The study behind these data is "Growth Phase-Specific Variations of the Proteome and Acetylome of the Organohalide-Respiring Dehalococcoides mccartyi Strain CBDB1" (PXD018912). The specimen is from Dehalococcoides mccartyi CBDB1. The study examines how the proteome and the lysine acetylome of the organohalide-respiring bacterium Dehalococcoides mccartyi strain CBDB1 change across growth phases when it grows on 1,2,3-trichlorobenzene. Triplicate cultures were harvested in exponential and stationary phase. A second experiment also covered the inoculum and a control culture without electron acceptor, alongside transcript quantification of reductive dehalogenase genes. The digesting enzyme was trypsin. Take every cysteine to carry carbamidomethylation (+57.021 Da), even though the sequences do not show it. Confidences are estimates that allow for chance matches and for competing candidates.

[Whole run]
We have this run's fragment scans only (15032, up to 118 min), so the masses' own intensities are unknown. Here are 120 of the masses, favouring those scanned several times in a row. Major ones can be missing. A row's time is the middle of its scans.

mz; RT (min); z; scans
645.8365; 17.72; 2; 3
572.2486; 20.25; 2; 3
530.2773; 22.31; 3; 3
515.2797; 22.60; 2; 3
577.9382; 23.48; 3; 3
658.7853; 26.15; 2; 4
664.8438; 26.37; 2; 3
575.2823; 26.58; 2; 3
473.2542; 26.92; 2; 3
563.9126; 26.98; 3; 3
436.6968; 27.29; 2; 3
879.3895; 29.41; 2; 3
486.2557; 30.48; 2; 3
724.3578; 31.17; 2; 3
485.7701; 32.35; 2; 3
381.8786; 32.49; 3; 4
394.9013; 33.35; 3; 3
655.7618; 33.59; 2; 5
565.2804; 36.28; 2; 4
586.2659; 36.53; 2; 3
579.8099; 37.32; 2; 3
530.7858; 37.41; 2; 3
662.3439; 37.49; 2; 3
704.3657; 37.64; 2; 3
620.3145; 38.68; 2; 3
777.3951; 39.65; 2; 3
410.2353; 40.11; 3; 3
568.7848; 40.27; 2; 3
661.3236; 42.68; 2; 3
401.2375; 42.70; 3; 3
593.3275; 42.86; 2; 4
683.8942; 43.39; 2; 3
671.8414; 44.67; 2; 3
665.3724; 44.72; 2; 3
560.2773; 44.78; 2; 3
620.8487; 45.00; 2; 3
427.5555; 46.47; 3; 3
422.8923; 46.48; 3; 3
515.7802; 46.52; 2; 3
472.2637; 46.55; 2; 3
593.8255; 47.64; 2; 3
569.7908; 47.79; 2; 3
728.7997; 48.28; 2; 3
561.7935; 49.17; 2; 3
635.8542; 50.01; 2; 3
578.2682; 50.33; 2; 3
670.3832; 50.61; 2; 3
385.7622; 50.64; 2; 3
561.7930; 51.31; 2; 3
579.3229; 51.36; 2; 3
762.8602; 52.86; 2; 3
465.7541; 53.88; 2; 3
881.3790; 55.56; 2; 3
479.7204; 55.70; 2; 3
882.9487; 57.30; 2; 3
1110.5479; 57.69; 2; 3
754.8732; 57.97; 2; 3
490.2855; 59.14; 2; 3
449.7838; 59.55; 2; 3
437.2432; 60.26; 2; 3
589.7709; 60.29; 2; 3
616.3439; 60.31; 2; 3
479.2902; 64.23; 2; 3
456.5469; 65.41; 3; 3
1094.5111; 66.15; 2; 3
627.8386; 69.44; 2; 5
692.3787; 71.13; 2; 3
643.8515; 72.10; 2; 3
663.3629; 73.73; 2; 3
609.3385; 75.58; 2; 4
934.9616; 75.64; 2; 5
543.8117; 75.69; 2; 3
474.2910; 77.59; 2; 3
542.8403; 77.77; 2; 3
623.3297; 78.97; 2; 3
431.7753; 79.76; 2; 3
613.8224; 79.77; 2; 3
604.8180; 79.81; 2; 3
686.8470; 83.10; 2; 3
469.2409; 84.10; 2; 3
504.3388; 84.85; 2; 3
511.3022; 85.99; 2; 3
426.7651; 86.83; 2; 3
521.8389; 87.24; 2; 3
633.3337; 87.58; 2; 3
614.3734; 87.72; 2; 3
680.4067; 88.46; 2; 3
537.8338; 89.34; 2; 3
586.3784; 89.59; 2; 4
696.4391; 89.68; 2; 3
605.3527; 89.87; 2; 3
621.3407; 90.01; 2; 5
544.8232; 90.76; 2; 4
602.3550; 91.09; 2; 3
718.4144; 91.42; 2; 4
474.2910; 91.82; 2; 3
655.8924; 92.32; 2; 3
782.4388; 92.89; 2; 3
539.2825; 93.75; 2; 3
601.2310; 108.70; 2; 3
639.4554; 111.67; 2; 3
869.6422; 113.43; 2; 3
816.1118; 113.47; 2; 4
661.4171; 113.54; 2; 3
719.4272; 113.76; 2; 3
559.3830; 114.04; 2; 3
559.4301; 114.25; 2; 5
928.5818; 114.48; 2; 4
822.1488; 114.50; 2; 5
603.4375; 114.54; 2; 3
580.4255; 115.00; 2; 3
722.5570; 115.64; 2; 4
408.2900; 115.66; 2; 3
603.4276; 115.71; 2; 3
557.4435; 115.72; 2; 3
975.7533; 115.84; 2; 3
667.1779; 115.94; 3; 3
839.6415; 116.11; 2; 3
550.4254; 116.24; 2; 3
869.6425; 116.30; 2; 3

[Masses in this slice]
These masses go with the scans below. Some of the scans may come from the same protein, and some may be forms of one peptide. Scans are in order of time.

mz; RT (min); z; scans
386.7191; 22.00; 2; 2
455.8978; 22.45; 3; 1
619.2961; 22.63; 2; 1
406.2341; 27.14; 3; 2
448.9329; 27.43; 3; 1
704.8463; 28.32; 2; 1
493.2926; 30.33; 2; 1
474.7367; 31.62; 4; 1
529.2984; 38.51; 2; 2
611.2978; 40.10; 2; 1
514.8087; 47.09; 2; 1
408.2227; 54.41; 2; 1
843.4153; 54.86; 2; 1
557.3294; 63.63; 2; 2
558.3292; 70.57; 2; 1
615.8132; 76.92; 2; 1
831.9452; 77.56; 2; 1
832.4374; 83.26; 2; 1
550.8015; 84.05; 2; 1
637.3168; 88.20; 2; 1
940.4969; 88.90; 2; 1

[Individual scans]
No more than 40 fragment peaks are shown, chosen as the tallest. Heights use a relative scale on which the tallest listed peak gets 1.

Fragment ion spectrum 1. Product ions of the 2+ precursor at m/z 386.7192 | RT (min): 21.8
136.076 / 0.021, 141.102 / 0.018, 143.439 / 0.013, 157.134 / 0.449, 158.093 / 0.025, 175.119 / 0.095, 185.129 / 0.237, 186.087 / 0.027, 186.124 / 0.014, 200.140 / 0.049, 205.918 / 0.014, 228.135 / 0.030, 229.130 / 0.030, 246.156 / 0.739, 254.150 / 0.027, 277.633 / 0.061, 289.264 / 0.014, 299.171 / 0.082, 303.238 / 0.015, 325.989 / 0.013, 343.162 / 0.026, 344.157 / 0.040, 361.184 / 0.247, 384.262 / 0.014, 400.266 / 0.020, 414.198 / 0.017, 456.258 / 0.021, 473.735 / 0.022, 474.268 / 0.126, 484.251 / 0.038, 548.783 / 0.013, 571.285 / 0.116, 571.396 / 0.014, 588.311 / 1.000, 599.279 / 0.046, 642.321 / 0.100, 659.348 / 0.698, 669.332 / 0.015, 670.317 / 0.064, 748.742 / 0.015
Identified fragments:
175.119 y1
246.156 y2
361.184 y3
474.268 y4
588.311 y5
659.348 y6
185.129 b2
299.171 b3
158.093 y1-17
229.130 y2-17
344.157 y3-17
456.258 y4-18
571.285 y5-17
642.321 y6-17
157.134 a2
186.087 internal AN
200.140 internal NI-28
228.135 internal NI
343.162 internal NID
414.198 internal ANID
ID: LANIDAR [99%]

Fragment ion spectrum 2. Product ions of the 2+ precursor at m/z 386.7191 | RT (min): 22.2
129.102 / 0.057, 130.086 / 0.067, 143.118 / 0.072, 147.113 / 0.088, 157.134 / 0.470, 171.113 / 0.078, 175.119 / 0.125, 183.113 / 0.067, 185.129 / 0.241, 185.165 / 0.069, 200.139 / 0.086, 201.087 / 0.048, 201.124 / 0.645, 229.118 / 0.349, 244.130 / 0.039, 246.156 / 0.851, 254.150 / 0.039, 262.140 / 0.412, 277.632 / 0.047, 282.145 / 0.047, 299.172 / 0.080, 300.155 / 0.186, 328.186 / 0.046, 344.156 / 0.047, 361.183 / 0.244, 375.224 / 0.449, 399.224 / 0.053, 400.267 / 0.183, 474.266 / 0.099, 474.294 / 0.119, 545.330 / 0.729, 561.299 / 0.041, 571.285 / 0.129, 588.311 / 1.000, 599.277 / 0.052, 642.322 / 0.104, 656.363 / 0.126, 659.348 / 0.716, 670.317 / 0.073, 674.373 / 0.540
Same precursor as scan 1 and at about the same time. Recurring here: scan 1's b2, b3, y1, y2, y3, y4, y5 and y6.
Identified fragments:
175.119 y1
246.156 y2
361.183 y3
474.266 y4
588.311 y5
659.348 y6
185.129 b2
299.172 b3
344.156 y3-17
571.285 y5-17
642.322 y6-17
282.145 b3-17
157.134 a2
201.124 internal ID-28
229.118 internal ID
300.155 internal IDA
ID: LANIDAR [99%]

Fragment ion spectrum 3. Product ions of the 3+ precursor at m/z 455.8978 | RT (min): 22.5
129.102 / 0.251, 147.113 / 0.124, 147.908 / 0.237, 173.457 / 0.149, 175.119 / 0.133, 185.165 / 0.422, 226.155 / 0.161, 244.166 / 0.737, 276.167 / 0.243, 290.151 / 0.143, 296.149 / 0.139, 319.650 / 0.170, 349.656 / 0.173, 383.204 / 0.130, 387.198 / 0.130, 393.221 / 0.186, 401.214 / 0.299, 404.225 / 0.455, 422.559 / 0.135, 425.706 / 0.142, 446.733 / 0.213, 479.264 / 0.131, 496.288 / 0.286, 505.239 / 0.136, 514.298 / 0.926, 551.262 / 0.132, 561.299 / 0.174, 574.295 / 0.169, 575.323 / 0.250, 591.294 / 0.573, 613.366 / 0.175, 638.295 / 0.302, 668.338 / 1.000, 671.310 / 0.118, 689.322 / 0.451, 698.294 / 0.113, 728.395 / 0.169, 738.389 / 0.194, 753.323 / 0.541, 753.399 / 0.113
Identified fragments:
175.119 y1
276.167 y2
404.225 y3
551.262 y4
638.295 y5
319.650 y5(2+)
753.323 y6
401.214 b4
514.298 b5
613.366 b6
728.395 b7
387.198 y3-17
574.295 y5-64
689.322 y6-64
383.204 b4-18
496.288 b5-18
ID: KANSLVDSM(ox)QTR [99%]

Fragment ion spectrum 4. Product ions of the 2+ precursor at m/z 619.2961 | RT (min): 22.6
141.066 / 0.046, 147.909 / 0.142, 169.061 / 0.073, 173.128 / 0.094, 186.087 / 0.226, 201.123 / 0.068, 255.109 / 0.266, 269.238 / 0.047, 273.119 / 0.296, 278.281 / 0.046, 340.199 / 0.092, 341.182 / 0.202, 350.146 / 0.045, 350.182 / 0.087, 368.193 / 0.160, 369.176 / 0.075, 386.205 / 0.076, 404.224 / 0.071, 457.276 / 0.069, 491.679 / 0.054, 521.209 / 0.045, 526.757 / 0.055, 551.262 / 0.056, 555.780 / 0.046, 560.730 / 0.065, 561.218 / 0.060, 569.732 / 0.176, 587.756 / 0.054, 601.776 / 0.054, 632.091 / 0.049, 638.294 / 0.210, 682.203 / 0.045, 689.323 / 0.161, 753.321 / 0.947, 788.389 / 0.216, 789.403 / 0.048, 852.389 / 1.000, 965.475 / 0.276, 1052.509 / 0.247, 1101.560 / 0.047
Against scan 3, this peptide measures about 128.09 Da lighter. The peaks in common include that scan's y3, y4, y5 and y6. Moved by the same mass: scan 3's b4 to 273.119 (b3 here), b5 to 386.205 (b4 here).
Identified fragments:
404.224 y3
551.262 y4
638.294 y5
753.321 y6
852.389 y7
965.475 y8
1052.509 y9
526.757 y9(2+)
186.087 b2
273.119 b3
386.205 b4
689.323 y6-64
788.389 y7-64
169.061 b2-17
255.109 b3-18
368.193 b4-18
369.176 b4-17
173.128 internal SL-28
201.123 internal SL
ID: ANSLVDSM(ox)QTR [99%]

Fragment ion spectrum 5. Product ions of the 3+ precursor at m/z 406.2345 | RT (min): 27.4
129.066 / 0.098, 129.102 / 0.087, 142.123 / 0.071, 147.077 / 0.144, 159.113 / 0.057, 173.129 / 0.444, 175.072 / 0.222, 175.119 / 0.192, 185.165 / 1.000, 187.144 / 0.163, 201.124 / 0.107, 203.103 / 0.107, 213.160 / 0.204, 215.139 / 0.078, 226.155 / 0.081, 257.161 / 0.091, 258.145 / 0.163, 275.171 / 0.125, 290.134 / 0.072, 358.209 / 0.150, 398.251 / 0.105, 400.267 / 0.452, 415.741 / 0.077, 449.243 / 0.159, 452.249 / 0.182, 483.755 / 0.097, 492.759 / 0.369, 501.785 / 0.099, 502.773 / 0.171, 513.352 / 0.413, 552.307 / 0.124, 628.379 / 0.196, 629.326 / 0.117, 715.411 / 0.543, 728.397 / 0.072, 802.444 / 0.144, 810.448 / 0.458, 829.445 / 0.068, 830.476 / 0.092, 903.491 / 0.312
Identified fragments:
275.171 y2
802.444 y7
903.491 y8
452.249 y8(2+)
501.785 y9(2+)
552.307 y10(2+)
215.139 b2
129.102 y1-18
257.161 y2-18
258.145 y2-17
728.397 y6-17
187.144 a2
ID: ITVTGNKLDQK [99%]

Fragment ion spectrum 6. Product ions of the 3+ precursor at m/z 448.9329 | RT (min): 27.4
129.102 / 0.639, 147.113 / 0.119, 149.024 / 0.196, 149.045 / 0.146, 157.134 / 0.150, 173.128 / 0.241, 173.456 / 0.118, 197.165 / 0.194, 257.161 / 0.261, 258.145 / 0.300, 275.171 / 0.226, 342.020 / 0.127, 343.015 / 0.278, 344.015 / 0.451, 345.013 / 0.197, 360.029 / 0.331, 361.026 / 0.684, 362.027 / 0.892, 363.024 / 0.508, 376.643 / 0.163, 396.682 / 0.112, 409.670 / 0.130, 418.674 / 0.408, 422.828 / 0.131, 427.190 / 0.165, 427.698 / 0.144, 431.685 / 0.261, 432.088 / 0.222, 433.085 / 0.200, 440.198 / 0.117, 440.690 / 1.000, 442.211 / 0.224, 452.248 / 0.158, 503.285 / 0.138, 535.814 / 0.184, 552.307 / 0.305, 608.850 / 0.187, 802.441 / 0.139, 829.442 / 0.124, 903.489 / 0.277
Compared with scan 5, the neutral mass is about 128.10 Da heavier. The peaks in common include scan 5's y2, y7, y8, y8(2+) and y10(2+).
Identified fragments:
147.113 y1
275.171 y2
503.285 y4
802.441 y7
903.489 y8
452.248 y8(2+)
552.307 y10(2+)
608.850 y11(2+)
535.814 b10(2+)
129.102 y1-18
257.161 y2-18
258.145 y2-17
ID: KITVTGNKLDQK [99%]

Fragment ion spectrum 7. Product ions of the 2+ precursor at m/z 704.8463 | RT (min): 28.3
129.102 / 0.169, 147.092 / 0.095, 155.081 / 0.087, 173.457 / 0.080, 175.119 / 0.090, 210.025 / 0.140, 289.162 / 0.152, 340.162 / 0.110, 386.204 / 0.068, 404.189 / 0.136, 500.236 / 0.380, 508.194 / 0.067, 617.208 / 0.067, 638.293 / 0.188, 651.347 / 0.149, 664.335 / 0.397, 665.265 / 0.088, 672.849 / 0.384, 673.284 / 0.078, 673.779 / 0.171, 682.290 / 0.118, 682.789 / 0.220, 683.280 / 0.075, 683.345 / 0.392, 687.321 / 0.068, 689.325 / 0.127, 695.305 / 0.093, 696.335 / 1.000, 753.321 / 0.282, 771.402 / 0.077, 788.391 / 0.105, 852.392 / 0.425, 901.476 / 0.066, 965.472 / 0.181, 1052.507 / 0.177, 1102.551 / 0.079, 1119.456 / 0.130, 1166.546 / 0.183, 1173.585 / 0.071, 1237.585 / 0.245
Compared with scan 3, this peptide measures about 43.01 Da heavier. Recurring here: that scan's y1, y5 and y6. Moved by the same mass: scan 3's b7 to 771.402.
Identified fragments:
175.119 y1
638.293 y5
753.321 y6
852.392 y7
965.472 y8
1052.507 y9
1166.546 y10
1237.585 y11
771.402 b7
386.204 b7(2+)
689.325 y6-64
788.391 y7-64
901.476 y8-64
1102.551 y10-64
1173.585 y11-64
340.162 b3-17
672.849 precursor-64(2+)
696.335 precursor-17(2+)
ID: (carb)-KANSLVDSM(ox)QTR [85%]; else K(carb)ANSLVDSM(ox)QTR [5%]

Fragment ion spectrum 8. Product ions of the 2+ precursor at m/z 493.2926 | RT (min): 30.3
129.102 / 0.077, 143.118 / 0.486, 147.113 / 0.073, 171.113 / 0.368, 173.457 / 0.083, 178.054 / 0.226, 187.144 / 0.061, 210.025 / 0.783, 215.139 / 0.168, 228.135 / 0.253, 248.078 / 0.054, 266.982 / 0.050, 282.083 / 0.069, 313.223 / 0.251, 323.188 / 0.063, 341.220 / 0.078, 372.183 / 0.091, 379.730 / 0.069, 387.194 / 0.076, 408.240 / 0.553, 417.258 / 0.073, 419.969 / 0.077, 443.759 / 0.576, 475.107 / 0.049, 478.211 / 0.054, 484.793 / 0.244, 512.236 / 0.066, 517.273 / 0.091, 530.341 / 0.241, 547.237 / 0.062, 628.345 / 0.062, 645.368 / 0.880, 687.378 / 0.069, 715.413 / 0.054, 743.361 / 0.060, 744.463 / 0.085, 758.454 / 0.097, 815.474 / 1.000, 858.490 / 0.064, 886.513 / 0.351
Identified fragments:
147.113 y1
417.258 y3
530.341 y4
645.368 y5
323.188 y5(2+)
758.454 y6
379.730 y6(2+)
815.474 y7
408.240 y7(2+)
886.513 y8
443.759 y8(2+)
171.113 b2
228.135 b3
341.220 b4
129.102 y1-18
628.345 y5-17
143.118 a2
313.223 a4
ID: VAGIDINRK [99%]

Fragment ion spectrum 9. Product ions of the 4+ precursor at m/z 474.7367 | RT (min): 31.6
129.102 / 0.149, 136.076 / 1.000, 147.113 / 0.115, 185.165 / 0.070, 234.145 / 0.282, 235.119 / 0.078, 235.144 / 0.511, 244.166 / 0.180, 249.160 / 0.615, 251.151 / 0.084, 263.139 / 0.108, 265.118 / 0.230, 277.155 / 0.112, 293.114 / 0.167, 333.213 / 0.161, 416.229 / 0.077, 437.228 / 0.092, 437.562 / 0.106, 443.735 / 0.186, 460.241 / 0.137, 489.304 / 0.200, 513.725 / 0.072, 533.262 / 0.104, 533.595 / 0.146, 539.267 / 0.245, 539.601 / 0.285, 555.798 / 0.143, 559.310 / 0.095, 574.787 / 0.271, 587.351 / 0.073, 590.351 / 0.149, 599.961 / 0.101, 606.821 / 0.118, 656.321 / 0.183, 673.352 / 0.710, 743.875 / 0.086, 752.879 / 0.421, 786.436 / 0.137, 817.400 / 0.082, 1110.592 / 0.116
Identified fragments:
147.113 y1
234.145 y2
333.213 y3
489.304 y5
590.351 y6
1110.592 y11
555.798 y11(2+)
752.879 y15(2+)
817.400 y16(2+)
263.139 b2
129.102 y1-18
743.875 y15-18(2+)
235.144 a2
235.119 internal HP
265.118 internal YE-28
293.114 internal YE
136.076 Imm-Y
ID: VYEGAEHPHASQTGVVSK [90%]
Apparently also in the isolation window: YLNVSEPK, 2+, precursor 475.25. Ions: y2 244.166, b2 277.155, y4 460.241, y5 559.310, y6 673.352, y7 786.436

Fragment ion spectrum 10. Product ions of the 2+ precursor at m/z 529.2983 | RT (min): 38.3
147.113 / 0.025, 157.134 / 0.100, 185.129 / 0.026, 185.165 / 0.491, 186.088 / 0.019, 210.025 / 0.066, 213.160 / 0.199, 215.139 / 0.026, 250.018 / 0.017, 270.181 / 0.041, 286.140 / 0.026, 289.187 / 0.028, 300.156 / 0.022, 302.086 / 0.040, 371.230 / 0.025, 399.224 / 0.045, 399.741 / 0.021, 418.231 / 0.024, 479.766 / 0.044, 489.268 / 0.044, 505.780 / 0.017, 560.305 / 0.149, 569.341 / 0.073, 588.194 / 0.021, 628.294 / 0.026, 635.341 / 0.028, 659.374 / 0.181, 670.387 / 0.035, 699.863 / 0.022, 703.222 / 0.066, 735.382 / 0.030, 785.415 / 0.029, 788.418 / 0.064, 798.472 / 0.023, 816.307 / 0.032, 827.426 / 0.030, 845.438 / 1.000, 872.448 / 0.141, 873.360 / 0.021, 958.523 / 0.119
Identified fragments:
147.113 y1
289.187 y3
418.231 y4
489.268 y5
560.305 y6
659.374 y7
788.418 y8
845.438 y9
958.523 y10
479.766 y10(2+)
213.160 b2
270.181 b3
399.224 b4
827.426 y9-18
185.165 a2
371.230 a4
286.140 internal GEV
300.156 internal LGE
ID: VLGEVAAEAAK [99%]
Apparently also in the isolation window: AISDTPLSPR, 2+, precursor 528.79. Ions: b2 185.129, y5 569.341, y6 670.387, y7 785.415, y8 872.448

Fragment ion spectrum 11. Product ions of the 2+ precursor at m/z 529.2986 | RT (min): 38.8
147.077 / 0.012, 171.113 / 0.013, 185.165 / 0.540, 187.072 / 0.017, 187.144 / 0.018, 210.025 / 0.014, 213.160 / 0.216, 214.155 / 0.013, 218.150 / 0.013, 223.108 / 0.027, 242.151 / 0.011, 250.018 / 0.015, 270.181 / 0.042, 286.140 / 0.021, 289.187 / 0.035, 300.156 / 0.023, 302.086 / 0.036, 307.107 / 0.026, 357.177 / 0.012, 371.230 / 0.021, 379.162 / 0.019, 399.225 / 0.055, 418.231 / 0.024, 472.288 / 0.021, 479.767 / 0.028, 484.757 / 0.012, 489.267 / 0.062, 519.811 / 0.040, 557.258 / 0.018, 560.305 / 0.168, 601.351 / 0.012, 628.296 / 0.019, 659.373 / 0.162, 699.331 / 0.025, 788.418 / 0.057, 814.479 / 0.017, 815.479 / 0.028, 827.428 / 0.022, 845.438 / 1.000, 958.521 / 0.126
The same precursor as scan 10. The peaks in common include that scan's y4, y5, y6, y7, y8, y9, y10 and y10(2+).
Identified fragments:
218.150 y2
289.187 y3
418.231 y4
489.267 y5
560.305 y6
659.373 y7
788.418 y8
845.438 y9
958.521 y10
479.767 y10(2+)
213.160 b2
270.181 b3
399.225 b4
827.428 y9-18
185.165 a2
371.230 a4
171.113 internal LG
187.072 internal GE
242.151 internal VAA
286.140 internal GEV
300.156 internal LGE
357.177 internal GEVA
ID: VLGEVAAEAAK [99%]

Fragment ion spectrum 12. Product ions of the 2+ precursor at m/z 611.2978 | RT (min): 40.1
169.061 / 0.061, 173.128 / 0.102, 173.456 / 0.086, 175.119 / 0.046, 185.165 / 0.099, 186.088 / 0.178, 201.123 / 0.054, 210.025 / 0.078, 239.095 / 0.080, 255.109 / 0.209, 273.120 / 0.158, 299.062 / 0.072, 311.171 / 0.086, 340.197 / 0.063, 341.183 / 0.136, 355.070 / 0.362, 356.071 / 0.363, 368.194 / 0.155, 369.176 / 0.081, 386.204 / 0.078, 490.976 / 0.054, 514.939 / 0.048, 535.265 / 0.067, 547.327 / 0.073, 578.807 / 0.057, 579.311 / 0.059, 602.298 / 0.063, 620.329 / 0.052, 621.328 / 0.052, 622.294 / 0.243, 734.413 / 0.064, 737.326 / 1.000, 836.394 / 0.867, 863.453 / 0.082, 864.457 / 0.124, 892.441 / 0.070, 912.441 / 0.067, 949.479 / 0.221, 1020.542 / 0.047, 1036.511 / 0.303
Compared with scan 4, the neutral mass is about 16.00 Da lighter. The peaks in common include scan 4's b2, b3 and b4. Shifted by that mass: that scan's y4 to 535.265, y5 to 622.294, y6 to 737.326, y7 to 836.394, y8 to 949.479.
Identified fragments:
175.119 y1
535.265 y4
622.294 y5
737.326 y6
836.394 y7
949.479 y8
1036.511 y9
186.088 b2
273.120 b3
386.204 b4
169.061 b2-17
255.109 b3-18
368.194 b4-18
369.176 b4-17
602.298 precursor-18(2+)
173.128 internal SL-28
201.123 internal SL
ID: ANSLVDSMQTR [99%]

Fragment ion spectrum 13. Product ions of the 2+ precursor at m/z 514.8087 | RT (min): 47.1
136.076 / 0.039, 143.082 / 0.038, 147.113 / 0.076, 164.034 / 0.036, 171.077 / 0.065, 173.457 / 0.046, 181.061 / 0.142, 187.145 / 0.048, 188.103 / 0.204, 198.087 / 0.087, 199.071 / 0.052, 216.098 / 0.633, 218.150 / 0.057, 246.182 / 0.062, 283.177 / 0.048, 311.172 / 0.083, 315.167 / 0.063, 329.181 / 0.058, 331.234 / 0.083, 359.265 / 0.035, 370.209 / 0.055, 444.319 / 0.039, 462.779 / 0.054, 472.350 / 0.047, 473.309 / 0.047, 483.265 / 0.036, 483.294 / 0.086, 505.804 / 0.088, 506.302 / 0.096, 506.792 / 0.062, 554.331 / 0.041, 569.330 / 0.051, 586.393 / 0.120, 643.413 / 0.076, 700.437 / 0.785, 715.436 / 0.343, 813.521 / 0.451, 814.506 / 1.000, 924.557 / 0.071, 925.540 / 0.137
Identified fragments:
147.113 y1
218.150 y2
331.234 y3
444.319 y4
643.413 y6
700.437 y7
813.521 y8
216.098 b2
329.181 b3
198.087 b2-18
199.071 b2-17
311.172 b3-18
188.103 a2
505.804 precursor-18(2+)
370.209 internal LGAQ
506.302 precursor-18(2+)+i
ID: NTLGAQILAK [99%]
Apparently also in the isolation window: SQVELNLVK, 2+, precursor 515.30. Ions: y2 246.182, b3 315.167, y3 359.265, y4 473.309, y5 586.393, y6 715.436, y7 814.506

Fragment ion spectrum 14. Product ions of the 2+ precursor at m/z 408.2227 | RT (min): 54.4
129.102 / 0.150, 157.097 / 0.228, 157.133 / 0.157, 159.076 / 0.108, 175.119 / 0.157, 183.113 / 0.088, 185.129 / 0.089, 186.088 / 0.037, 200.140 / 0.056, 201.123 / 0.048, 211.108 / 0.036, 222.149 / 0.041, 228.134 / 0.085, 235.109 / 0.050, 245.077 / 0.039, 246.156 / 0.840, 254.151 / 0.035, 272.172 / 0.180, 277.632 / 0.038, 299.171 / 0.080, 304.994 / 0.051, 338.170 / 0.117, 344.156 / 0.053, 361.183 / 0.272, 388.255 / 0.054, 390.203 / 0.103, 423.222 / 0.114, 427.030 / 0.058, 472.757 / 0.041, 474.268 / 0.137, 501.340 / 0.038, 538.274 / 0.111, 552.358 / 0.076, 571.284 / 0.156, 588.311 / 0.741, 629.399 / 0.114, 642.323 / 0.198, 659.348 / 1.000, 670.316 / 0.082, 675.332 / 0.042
Compared with scan 1, the neutral mass is about 43.01 Da heavier. Shared peaks include scan 1's y1, y2, y3, y4, y5 and y6. Shifted by that mass: that scan's b2 to 228.134.
Identified fragments:
175.119 y1
246.156 y2
361.183 y3
474.268 y4
588.311 y5
659.348 y6
157.097 b1
228.134 b2
344.156 y3-17
571.284 y5-17
642.323 y6-17
129.102 a1
200.140 a2
186.088 internal AN
299.171 internal ANI
ID: (carb)-LANIDAR [85%]

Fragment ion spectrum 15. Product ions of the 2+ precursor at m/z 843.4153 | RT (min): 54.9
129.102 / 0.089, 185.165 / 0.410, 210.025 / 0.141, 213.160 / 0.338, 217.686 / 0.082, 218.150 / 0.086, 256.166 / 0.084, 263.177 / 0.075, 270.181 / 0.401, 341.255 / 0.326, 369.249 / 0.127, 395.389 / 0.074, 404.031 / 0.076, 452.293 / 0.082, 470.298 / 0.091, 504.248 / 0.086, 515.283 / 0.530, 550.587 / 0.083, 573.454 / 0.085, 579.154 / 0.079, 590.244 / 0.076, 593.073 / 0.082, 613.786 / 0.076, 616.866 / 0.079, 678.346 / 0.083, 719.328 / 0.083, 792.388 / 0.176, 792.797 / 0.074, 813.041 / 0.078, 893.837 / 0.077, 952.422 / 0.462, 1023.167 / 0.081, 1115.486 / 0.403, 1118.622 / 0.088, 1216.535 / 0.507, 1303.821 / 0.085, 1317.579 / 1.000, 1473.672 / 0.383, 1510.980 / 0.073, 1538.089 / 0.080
Identified fragments:
218.150 y2
515.283 y5
678.346 y6
792.388 y7
952.422 y8
1115.486 y9
1216.535 y10
1317.579 y11
1473.672 y13
213.160 b2
270.181 b3
369.249 b4
470.298 b5
129.102 y1-18
452.293 b5-18
185.165 a2
341.255 a4
256.166 internal VGV
ID: LVGVTTYCNYPEAAK [99%]

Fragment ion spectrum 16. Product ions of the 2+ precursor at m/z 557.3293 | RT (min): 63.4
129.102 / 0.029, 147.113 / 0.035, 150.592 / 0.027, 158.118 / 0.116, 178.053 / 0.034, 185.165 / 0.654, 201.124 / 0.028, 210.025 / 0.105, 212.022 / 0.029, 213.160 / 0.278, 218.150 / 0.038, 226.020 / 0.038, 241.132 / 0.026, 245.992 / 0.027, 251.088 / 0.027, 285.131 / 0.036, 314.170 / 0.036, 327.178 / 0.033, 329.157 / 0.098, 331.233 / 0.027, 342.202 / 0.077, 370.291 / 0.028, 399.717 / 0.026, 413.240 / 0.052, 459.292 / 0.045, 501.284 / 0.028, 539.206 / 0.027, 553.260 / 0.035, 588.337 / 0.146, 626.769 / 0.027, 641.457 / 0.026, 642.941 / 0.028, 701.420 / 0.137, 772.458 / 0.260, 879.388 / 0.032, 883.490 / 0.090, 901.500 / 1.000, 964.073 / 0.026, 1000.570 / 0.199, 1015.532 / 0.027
Identified fragments:
147.113 y1
218.150 y2
331.233 y3
459.292 y4
588.337 y5
701.420 y6
772.458 y7
901.500 y8
1000.570 y9
213.160 b2
342.202 b3
413.240 b4
129.102 y1-18
201.124 y2-17
883.490 y8-18
185.165 a2
314.170 internal EAL
ID: IVEALEQLAK [99%]

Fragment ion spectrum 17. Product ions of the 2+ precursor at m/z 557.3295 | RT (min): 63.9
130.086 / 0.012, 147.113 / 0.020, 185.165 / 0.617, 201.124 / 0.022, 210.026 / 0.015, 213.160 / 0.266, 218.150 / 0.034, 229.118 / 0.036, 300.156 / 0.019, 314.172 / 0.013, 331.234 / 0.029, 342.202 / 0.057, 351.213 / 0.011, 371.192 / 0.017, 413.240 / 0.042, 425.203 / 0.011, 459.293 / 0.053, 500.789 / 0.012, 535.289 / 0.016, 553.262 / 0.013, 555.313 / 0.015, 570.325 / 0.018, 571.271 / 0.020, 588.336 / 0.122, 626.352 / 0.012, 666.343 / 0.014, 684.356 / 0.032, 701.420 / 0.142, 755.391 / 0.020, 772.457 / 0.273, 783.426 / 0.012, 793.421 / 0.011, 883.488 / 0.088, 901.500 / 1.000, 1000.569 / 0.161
The same precursor as scan 16. Shared peaks include that scan's y2, y3, y4, y5, y6, y7, y8 and y9.
Identified fragments:
147.113 y1
218.150 y2
331.234 y3
459.293 y4
588.336 y5
701.420 y6
351.213 y6(2+)
772.457 y7
901.500 y8
1000.569 y9
500.789 y9(2+)
213.160 b2
342.202 b3
413.240 b4
783.426 b7
130.086 y1-17
201.124 y2-17
570.325 y5-18
883.488 y8-18
185.165 a2
229.118 internal VE
300.156 internal VEA
314.172 internal EAL
371.192 internal LEQ
ID: IVEALEQLAK [99%]

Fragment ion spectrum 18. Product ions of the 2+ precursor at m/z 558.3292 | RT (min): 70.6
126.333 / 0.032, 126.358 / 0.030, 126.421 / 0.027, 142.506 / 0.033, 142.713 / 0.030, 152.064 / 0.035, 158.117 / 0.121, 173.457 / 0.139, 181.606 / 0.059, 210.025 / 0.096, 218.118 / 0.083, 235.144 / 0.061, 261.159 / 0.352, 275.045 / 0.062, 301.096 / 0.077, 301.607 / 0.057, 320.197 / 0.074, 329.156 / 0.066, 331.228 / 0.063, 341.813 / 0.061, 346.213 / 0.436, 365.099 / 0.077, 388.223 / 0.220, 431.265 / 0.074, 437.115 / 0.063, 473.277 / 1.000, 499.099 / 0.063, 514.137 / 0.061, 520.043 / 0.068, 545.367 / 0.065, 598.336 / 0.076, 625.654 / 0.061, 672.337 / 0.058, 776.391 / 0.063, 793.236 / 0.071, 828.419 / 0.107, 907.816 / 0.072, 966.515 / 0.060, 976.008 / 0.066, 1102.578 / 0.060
Identified fragments: none made
ID: unknown

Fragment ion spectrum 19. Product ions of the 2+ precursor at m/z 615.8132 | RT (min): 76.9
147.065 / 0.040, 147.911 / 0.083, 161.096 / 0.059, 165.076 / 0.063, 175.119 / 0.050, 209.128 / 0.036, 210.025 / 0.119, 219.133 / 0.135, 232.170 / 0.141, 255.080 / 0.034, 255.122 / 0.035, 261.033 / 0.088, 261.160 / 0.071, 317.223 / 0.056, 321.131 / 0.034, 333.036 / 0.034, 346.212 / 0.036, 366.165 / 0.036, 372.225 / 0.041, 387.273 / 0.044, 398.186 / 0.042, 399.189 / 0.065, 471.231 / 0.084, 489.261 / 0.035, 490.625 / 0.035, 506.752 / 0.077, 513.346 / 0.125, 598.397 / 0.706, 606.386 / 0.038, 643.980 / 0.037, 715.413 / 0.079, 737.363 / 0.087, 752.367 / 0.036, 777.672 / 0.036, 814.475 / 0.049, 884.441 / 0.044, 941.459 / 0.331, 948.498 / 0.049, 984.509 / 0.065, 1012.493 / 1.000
Identified fragments:
219.133 y2
398.186 b3
737.363 b6
884.441 b7
941.459 b8
471.231 b8(2+)
1012.493 b9
506.752 b9(2+)
948.498 b9-64
261.160 internal IF
ID: M(ox)LHPEIFGAIS [98%]

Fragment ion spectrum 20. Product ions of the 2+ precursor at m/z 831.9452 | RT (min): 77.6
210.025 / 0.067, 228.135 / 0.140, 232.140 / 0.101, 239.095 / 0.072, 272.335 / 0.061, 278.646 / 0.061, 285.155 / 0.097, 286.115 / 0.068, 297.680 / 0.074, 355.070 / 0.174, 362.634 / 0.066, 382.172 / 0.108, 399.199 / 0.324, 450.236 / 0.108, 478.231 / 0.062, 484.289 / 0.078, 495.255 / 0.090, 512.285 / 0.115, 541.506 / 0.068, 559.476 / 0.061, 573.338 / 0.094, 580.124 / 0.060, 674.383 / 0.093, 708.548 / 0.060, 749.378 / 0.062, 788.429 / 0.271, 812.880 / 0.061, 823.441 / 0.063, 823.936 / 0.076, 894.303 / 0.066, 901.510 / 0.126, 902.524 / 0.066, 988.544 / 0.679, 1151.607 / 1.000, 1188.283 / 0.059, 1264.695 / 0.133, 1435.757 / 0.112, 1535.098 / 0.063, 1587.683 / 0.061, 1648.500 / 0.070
Identified fragments:
232.140 y2
573.338 y5
674.383 y6
788.429 y7
901.510 y8
988.544 y9
1151.607 y10
1264.695 y11
1435.757 y13
228.135 b2
285.155 b3
399.199 b4
512.285 b5
382.172 b4-17
495.255 b5-17
484.289 a5
823.441 precursor-17(2+)
286.115 internal NGN
478.231 internal NIYS
823.936 precursor-17(2+)+i
ID: INGNIYSINTDLIGR [99%]

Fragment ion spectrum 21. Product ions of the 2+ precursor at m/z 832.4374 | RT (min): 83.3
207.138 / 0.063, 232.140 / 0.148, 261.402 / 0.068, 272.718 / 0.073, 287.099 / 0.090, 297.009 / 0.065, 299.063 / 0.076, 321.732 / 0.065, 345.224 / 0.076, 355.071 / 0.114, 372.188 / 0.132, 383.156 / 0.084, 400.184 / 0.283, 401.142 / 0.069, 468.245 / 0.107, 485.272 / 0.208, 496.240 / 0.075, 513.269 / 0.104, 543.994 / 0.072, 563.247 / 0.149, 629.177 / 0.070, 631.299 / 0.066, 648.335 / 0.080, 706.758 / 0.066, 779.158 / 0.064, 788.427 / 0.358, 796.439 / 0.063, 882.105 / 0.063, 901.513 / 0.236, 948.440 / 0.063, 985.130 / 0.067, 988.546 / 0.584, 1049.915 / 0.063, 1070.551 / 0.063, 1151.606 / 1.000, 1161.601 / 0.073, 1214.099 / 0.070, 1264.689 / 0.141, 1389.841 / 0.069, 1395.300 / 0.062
Against scan 20, the neutral mass is about 0.98 Da heavier. Shared peaks include that scan's y2, y7, y8, y9, y10 and y11. Shifted by that mass: that scan's b4 to 400.184, b5 to 513.269.
Identified fragments:
232.140 y2
345.224 y3
788.427 y7
901.513 y8
988.546 y9
1151.606 y10
1264.689 y11
400.184 b4
513.269 b5
383.156 b4-17
496.240 b5-17
372.188 a4
485.272 a5
287.099 internal N(deam)GN
ID: IN(deam)GNIYSINTDLIGR [98%]

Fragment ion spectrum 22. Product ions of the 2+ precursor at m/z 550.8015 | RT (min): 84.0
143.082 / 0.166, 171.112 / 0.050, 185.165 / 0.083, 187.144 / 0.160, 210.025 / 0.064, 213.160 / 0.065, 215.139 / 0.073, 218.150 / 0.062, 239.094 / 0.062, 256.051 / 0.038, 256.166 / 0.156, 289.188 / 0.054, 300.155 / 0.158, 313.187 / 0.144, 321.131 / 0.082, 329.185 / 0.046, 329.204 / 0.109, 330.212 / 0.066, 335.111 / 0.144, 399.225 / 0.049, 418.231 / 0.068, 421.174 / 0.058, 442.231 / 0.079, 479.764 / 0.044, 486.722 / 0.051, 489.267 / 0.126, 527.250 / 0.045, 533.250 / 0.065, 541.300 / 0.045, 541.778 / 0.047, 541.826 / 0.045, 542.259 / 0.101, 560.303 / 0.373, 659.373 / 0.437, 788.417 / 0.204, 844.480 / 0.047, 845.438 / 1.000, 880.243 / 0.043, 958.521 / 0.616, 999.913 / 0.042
Relative to scan 11, this peptide measures about 43.01 Da heavier. Shared peaks include scan 11's y4, y5, y6, y7, y8, y9, y10 and y10(2+). Moved by the same mass: scan 11's b2 to 256.166, b3 to 313.187, b4 to 442.231.
Identified fragments:
218.150 y2
289.188 y3
418.231 y4
489.267 y5
560.303 y6
659.373 y7
788.417 y8
845.438 y9
958.521 y10
479.764 y10(2+)
143.082 b1
256.166 b2
313.187 b3
442.231 b4
541.300 b5
171.112 internal LG
300.155 internal LGE
399.225 internal LGEV
ID: (carb)-VLGEVAAEAAK [85%]

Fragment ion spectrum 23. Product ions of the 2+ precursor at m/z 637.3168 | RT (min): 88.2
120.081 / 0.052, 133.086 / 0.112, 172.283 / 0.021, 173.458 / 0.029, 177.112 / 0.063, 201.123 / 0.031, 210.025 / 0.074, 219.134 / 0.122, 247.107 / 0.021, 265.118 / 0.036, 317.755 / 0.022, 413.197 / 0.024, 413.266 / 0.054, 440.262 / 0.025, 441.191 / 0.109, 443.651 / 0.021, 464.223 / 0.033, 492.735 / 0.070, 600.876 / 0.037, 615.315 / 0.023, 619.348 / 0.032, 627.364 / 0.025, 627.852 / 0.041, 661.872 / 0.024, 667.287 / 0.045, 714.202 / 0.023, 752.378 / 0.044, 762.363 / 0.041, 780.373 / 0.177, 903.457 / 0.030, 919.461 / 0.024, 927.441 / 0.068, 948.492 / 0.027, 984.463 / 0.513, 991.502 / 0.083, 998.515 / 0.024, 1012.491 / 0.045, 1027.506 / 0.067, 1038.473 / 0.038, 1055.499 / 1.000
Compared with scan 19, the neutral mass is about 43.01 Da heavier. Shared peaks include scan 19's y2. Moved by the same mass, divided by the ion's charge: scan 19's b3 to 441.191, b6 to 780.373, b7 to 927.441, b8 to 984.463, b8(2+) to 492.735.
Identified fragments:
219.134 y2
441.191 b3
667.287 b5
780.373 b6
927.441 b7
464.223 b7(2+)
984.463 b8
492.735 b8(2+)
1055.499 b9
201.123 y2-18
762.363 b6-18
991.502 b9-64
413.197 a3
752.378 a6
1027.506 a9
615.315 internal PEIFGA
120.081 Imm-F
ID: (carb)-M(ox)LHPEIFGAIS [75%]

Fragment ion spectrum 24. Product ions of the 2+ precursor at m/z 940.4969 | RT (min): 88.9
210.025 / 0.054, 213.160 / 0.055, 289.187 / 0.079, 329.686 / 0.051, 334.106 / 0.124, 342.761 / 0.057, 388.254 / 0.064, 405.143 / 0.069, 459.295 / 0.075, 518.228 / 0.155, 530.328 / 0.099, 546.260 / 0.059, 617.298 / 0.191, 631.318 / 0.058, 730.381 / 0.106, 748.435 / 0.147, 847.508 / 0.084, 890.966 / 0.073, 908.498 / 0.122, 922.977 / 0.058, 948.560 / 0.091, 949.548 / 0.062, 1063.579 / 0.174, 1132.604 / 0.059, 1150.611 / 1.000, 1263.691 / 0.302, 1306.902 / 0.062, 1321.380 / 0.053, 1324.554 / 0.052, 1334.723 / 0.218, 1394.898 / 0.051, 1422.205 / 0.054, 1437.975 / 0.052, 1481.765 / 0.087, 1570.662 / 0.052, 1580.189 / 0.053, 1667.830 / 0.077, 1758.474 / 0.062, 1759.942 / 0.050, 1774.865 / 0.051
Identified fragments:
289.187 y3
388.254 y4
459.295 y5
530.328 y6
748.435 y8
847.508 y9
948.560 y10
1063.579 y11
1150.611 y12
1263.691 y13
1334.723 y14
1481.765 y15
1667.830 y17
890.966 y18(2+)
213.160 b2
546.260 b5
617.298 b6
730.381 b7
1132.604 y12-18
908.498 precursor-64(2+)
334.106 internal ADM(ox)
405.143 internal ADM(ox)A
ID: VLADM(ox)AISDTVAFAAVAAK [99%]

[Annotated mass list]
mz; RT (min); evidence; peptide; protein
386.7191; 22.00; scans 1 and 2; LANIDAR; fecB
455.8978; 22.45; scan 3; KANSLVDSM(ox)QTR; fecB
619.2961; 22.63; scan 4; ANSLVDSM(ox)QTR; fecB
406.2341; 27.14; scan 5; ITVTGNKLDQK; rplM
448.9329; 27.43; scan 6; KITVTGNKLDQK; rplM
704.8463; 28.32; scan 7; (carb)-KANSLVDSM(ox)QTR (site uncertain); fecB
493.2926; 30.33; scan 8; VAGIDINRK; rplT
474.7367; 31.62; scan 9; VYEGAEHPHASQTGVVSK; rplM
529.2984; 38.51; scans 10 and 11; VLGEVAAEAAK; rplM
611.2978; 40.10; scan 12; ANSLVDSMQTR; fecB
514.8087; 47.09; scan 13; NTLGAQILAK; rplM
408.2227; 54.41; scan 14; (carb)-LANIDAR; fecB
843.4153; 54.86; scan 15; LVGVTTYCNYPEAAK; fecB
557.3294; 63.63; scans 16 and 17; IVEALEQLAK; fecB
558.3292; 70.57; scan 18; unassigned; -
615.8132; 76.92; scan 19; M(ox)LHPEIFGAIS; fecB
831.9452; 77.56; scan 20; INGNIYSINTDLIGR; fecB
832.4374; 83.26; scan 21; IN(deam)GNIYSINTDLIGR; fecB
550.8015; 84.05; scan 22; (carb)-VLGEVAAEAAK; rplM
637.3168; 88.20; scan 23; (carb)-M(ox)LHPEIFGAIS (uncertain); fecB, if the peptide is right
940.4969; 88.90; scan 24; VLADM(ox)AISDTVAFAAVAAK; rplT

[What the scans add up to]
- Scans 1, 2, 3, 4, 7, 12, 14, 15, 16, 17, 19, 20 and 21: 7 peptides of ABC-type cobalamin/Fe3+-siderophores transport system, periplasmic component (fecB, A0A916KM62). These scans cover residues 98-112, 184-195, 291-312 and 317-337 of its 337 residues. Scan 23 may belong here too.
- Scans 5, 6, 9, 10, 11, 13 and 22: 5 peptides of Large ribosomal subunit protein uL13 (rplM, Q3ZZP3). These scans cover residues 24-34, 61-72, 112-121 and 124-141 of its 143 residues.
- Scans 8 and 24: 2 peptides of Large ribosomal subunit protein bL20 (rplT, Q3ZXB8). These scans cover residues 85-112 of its 119 residues.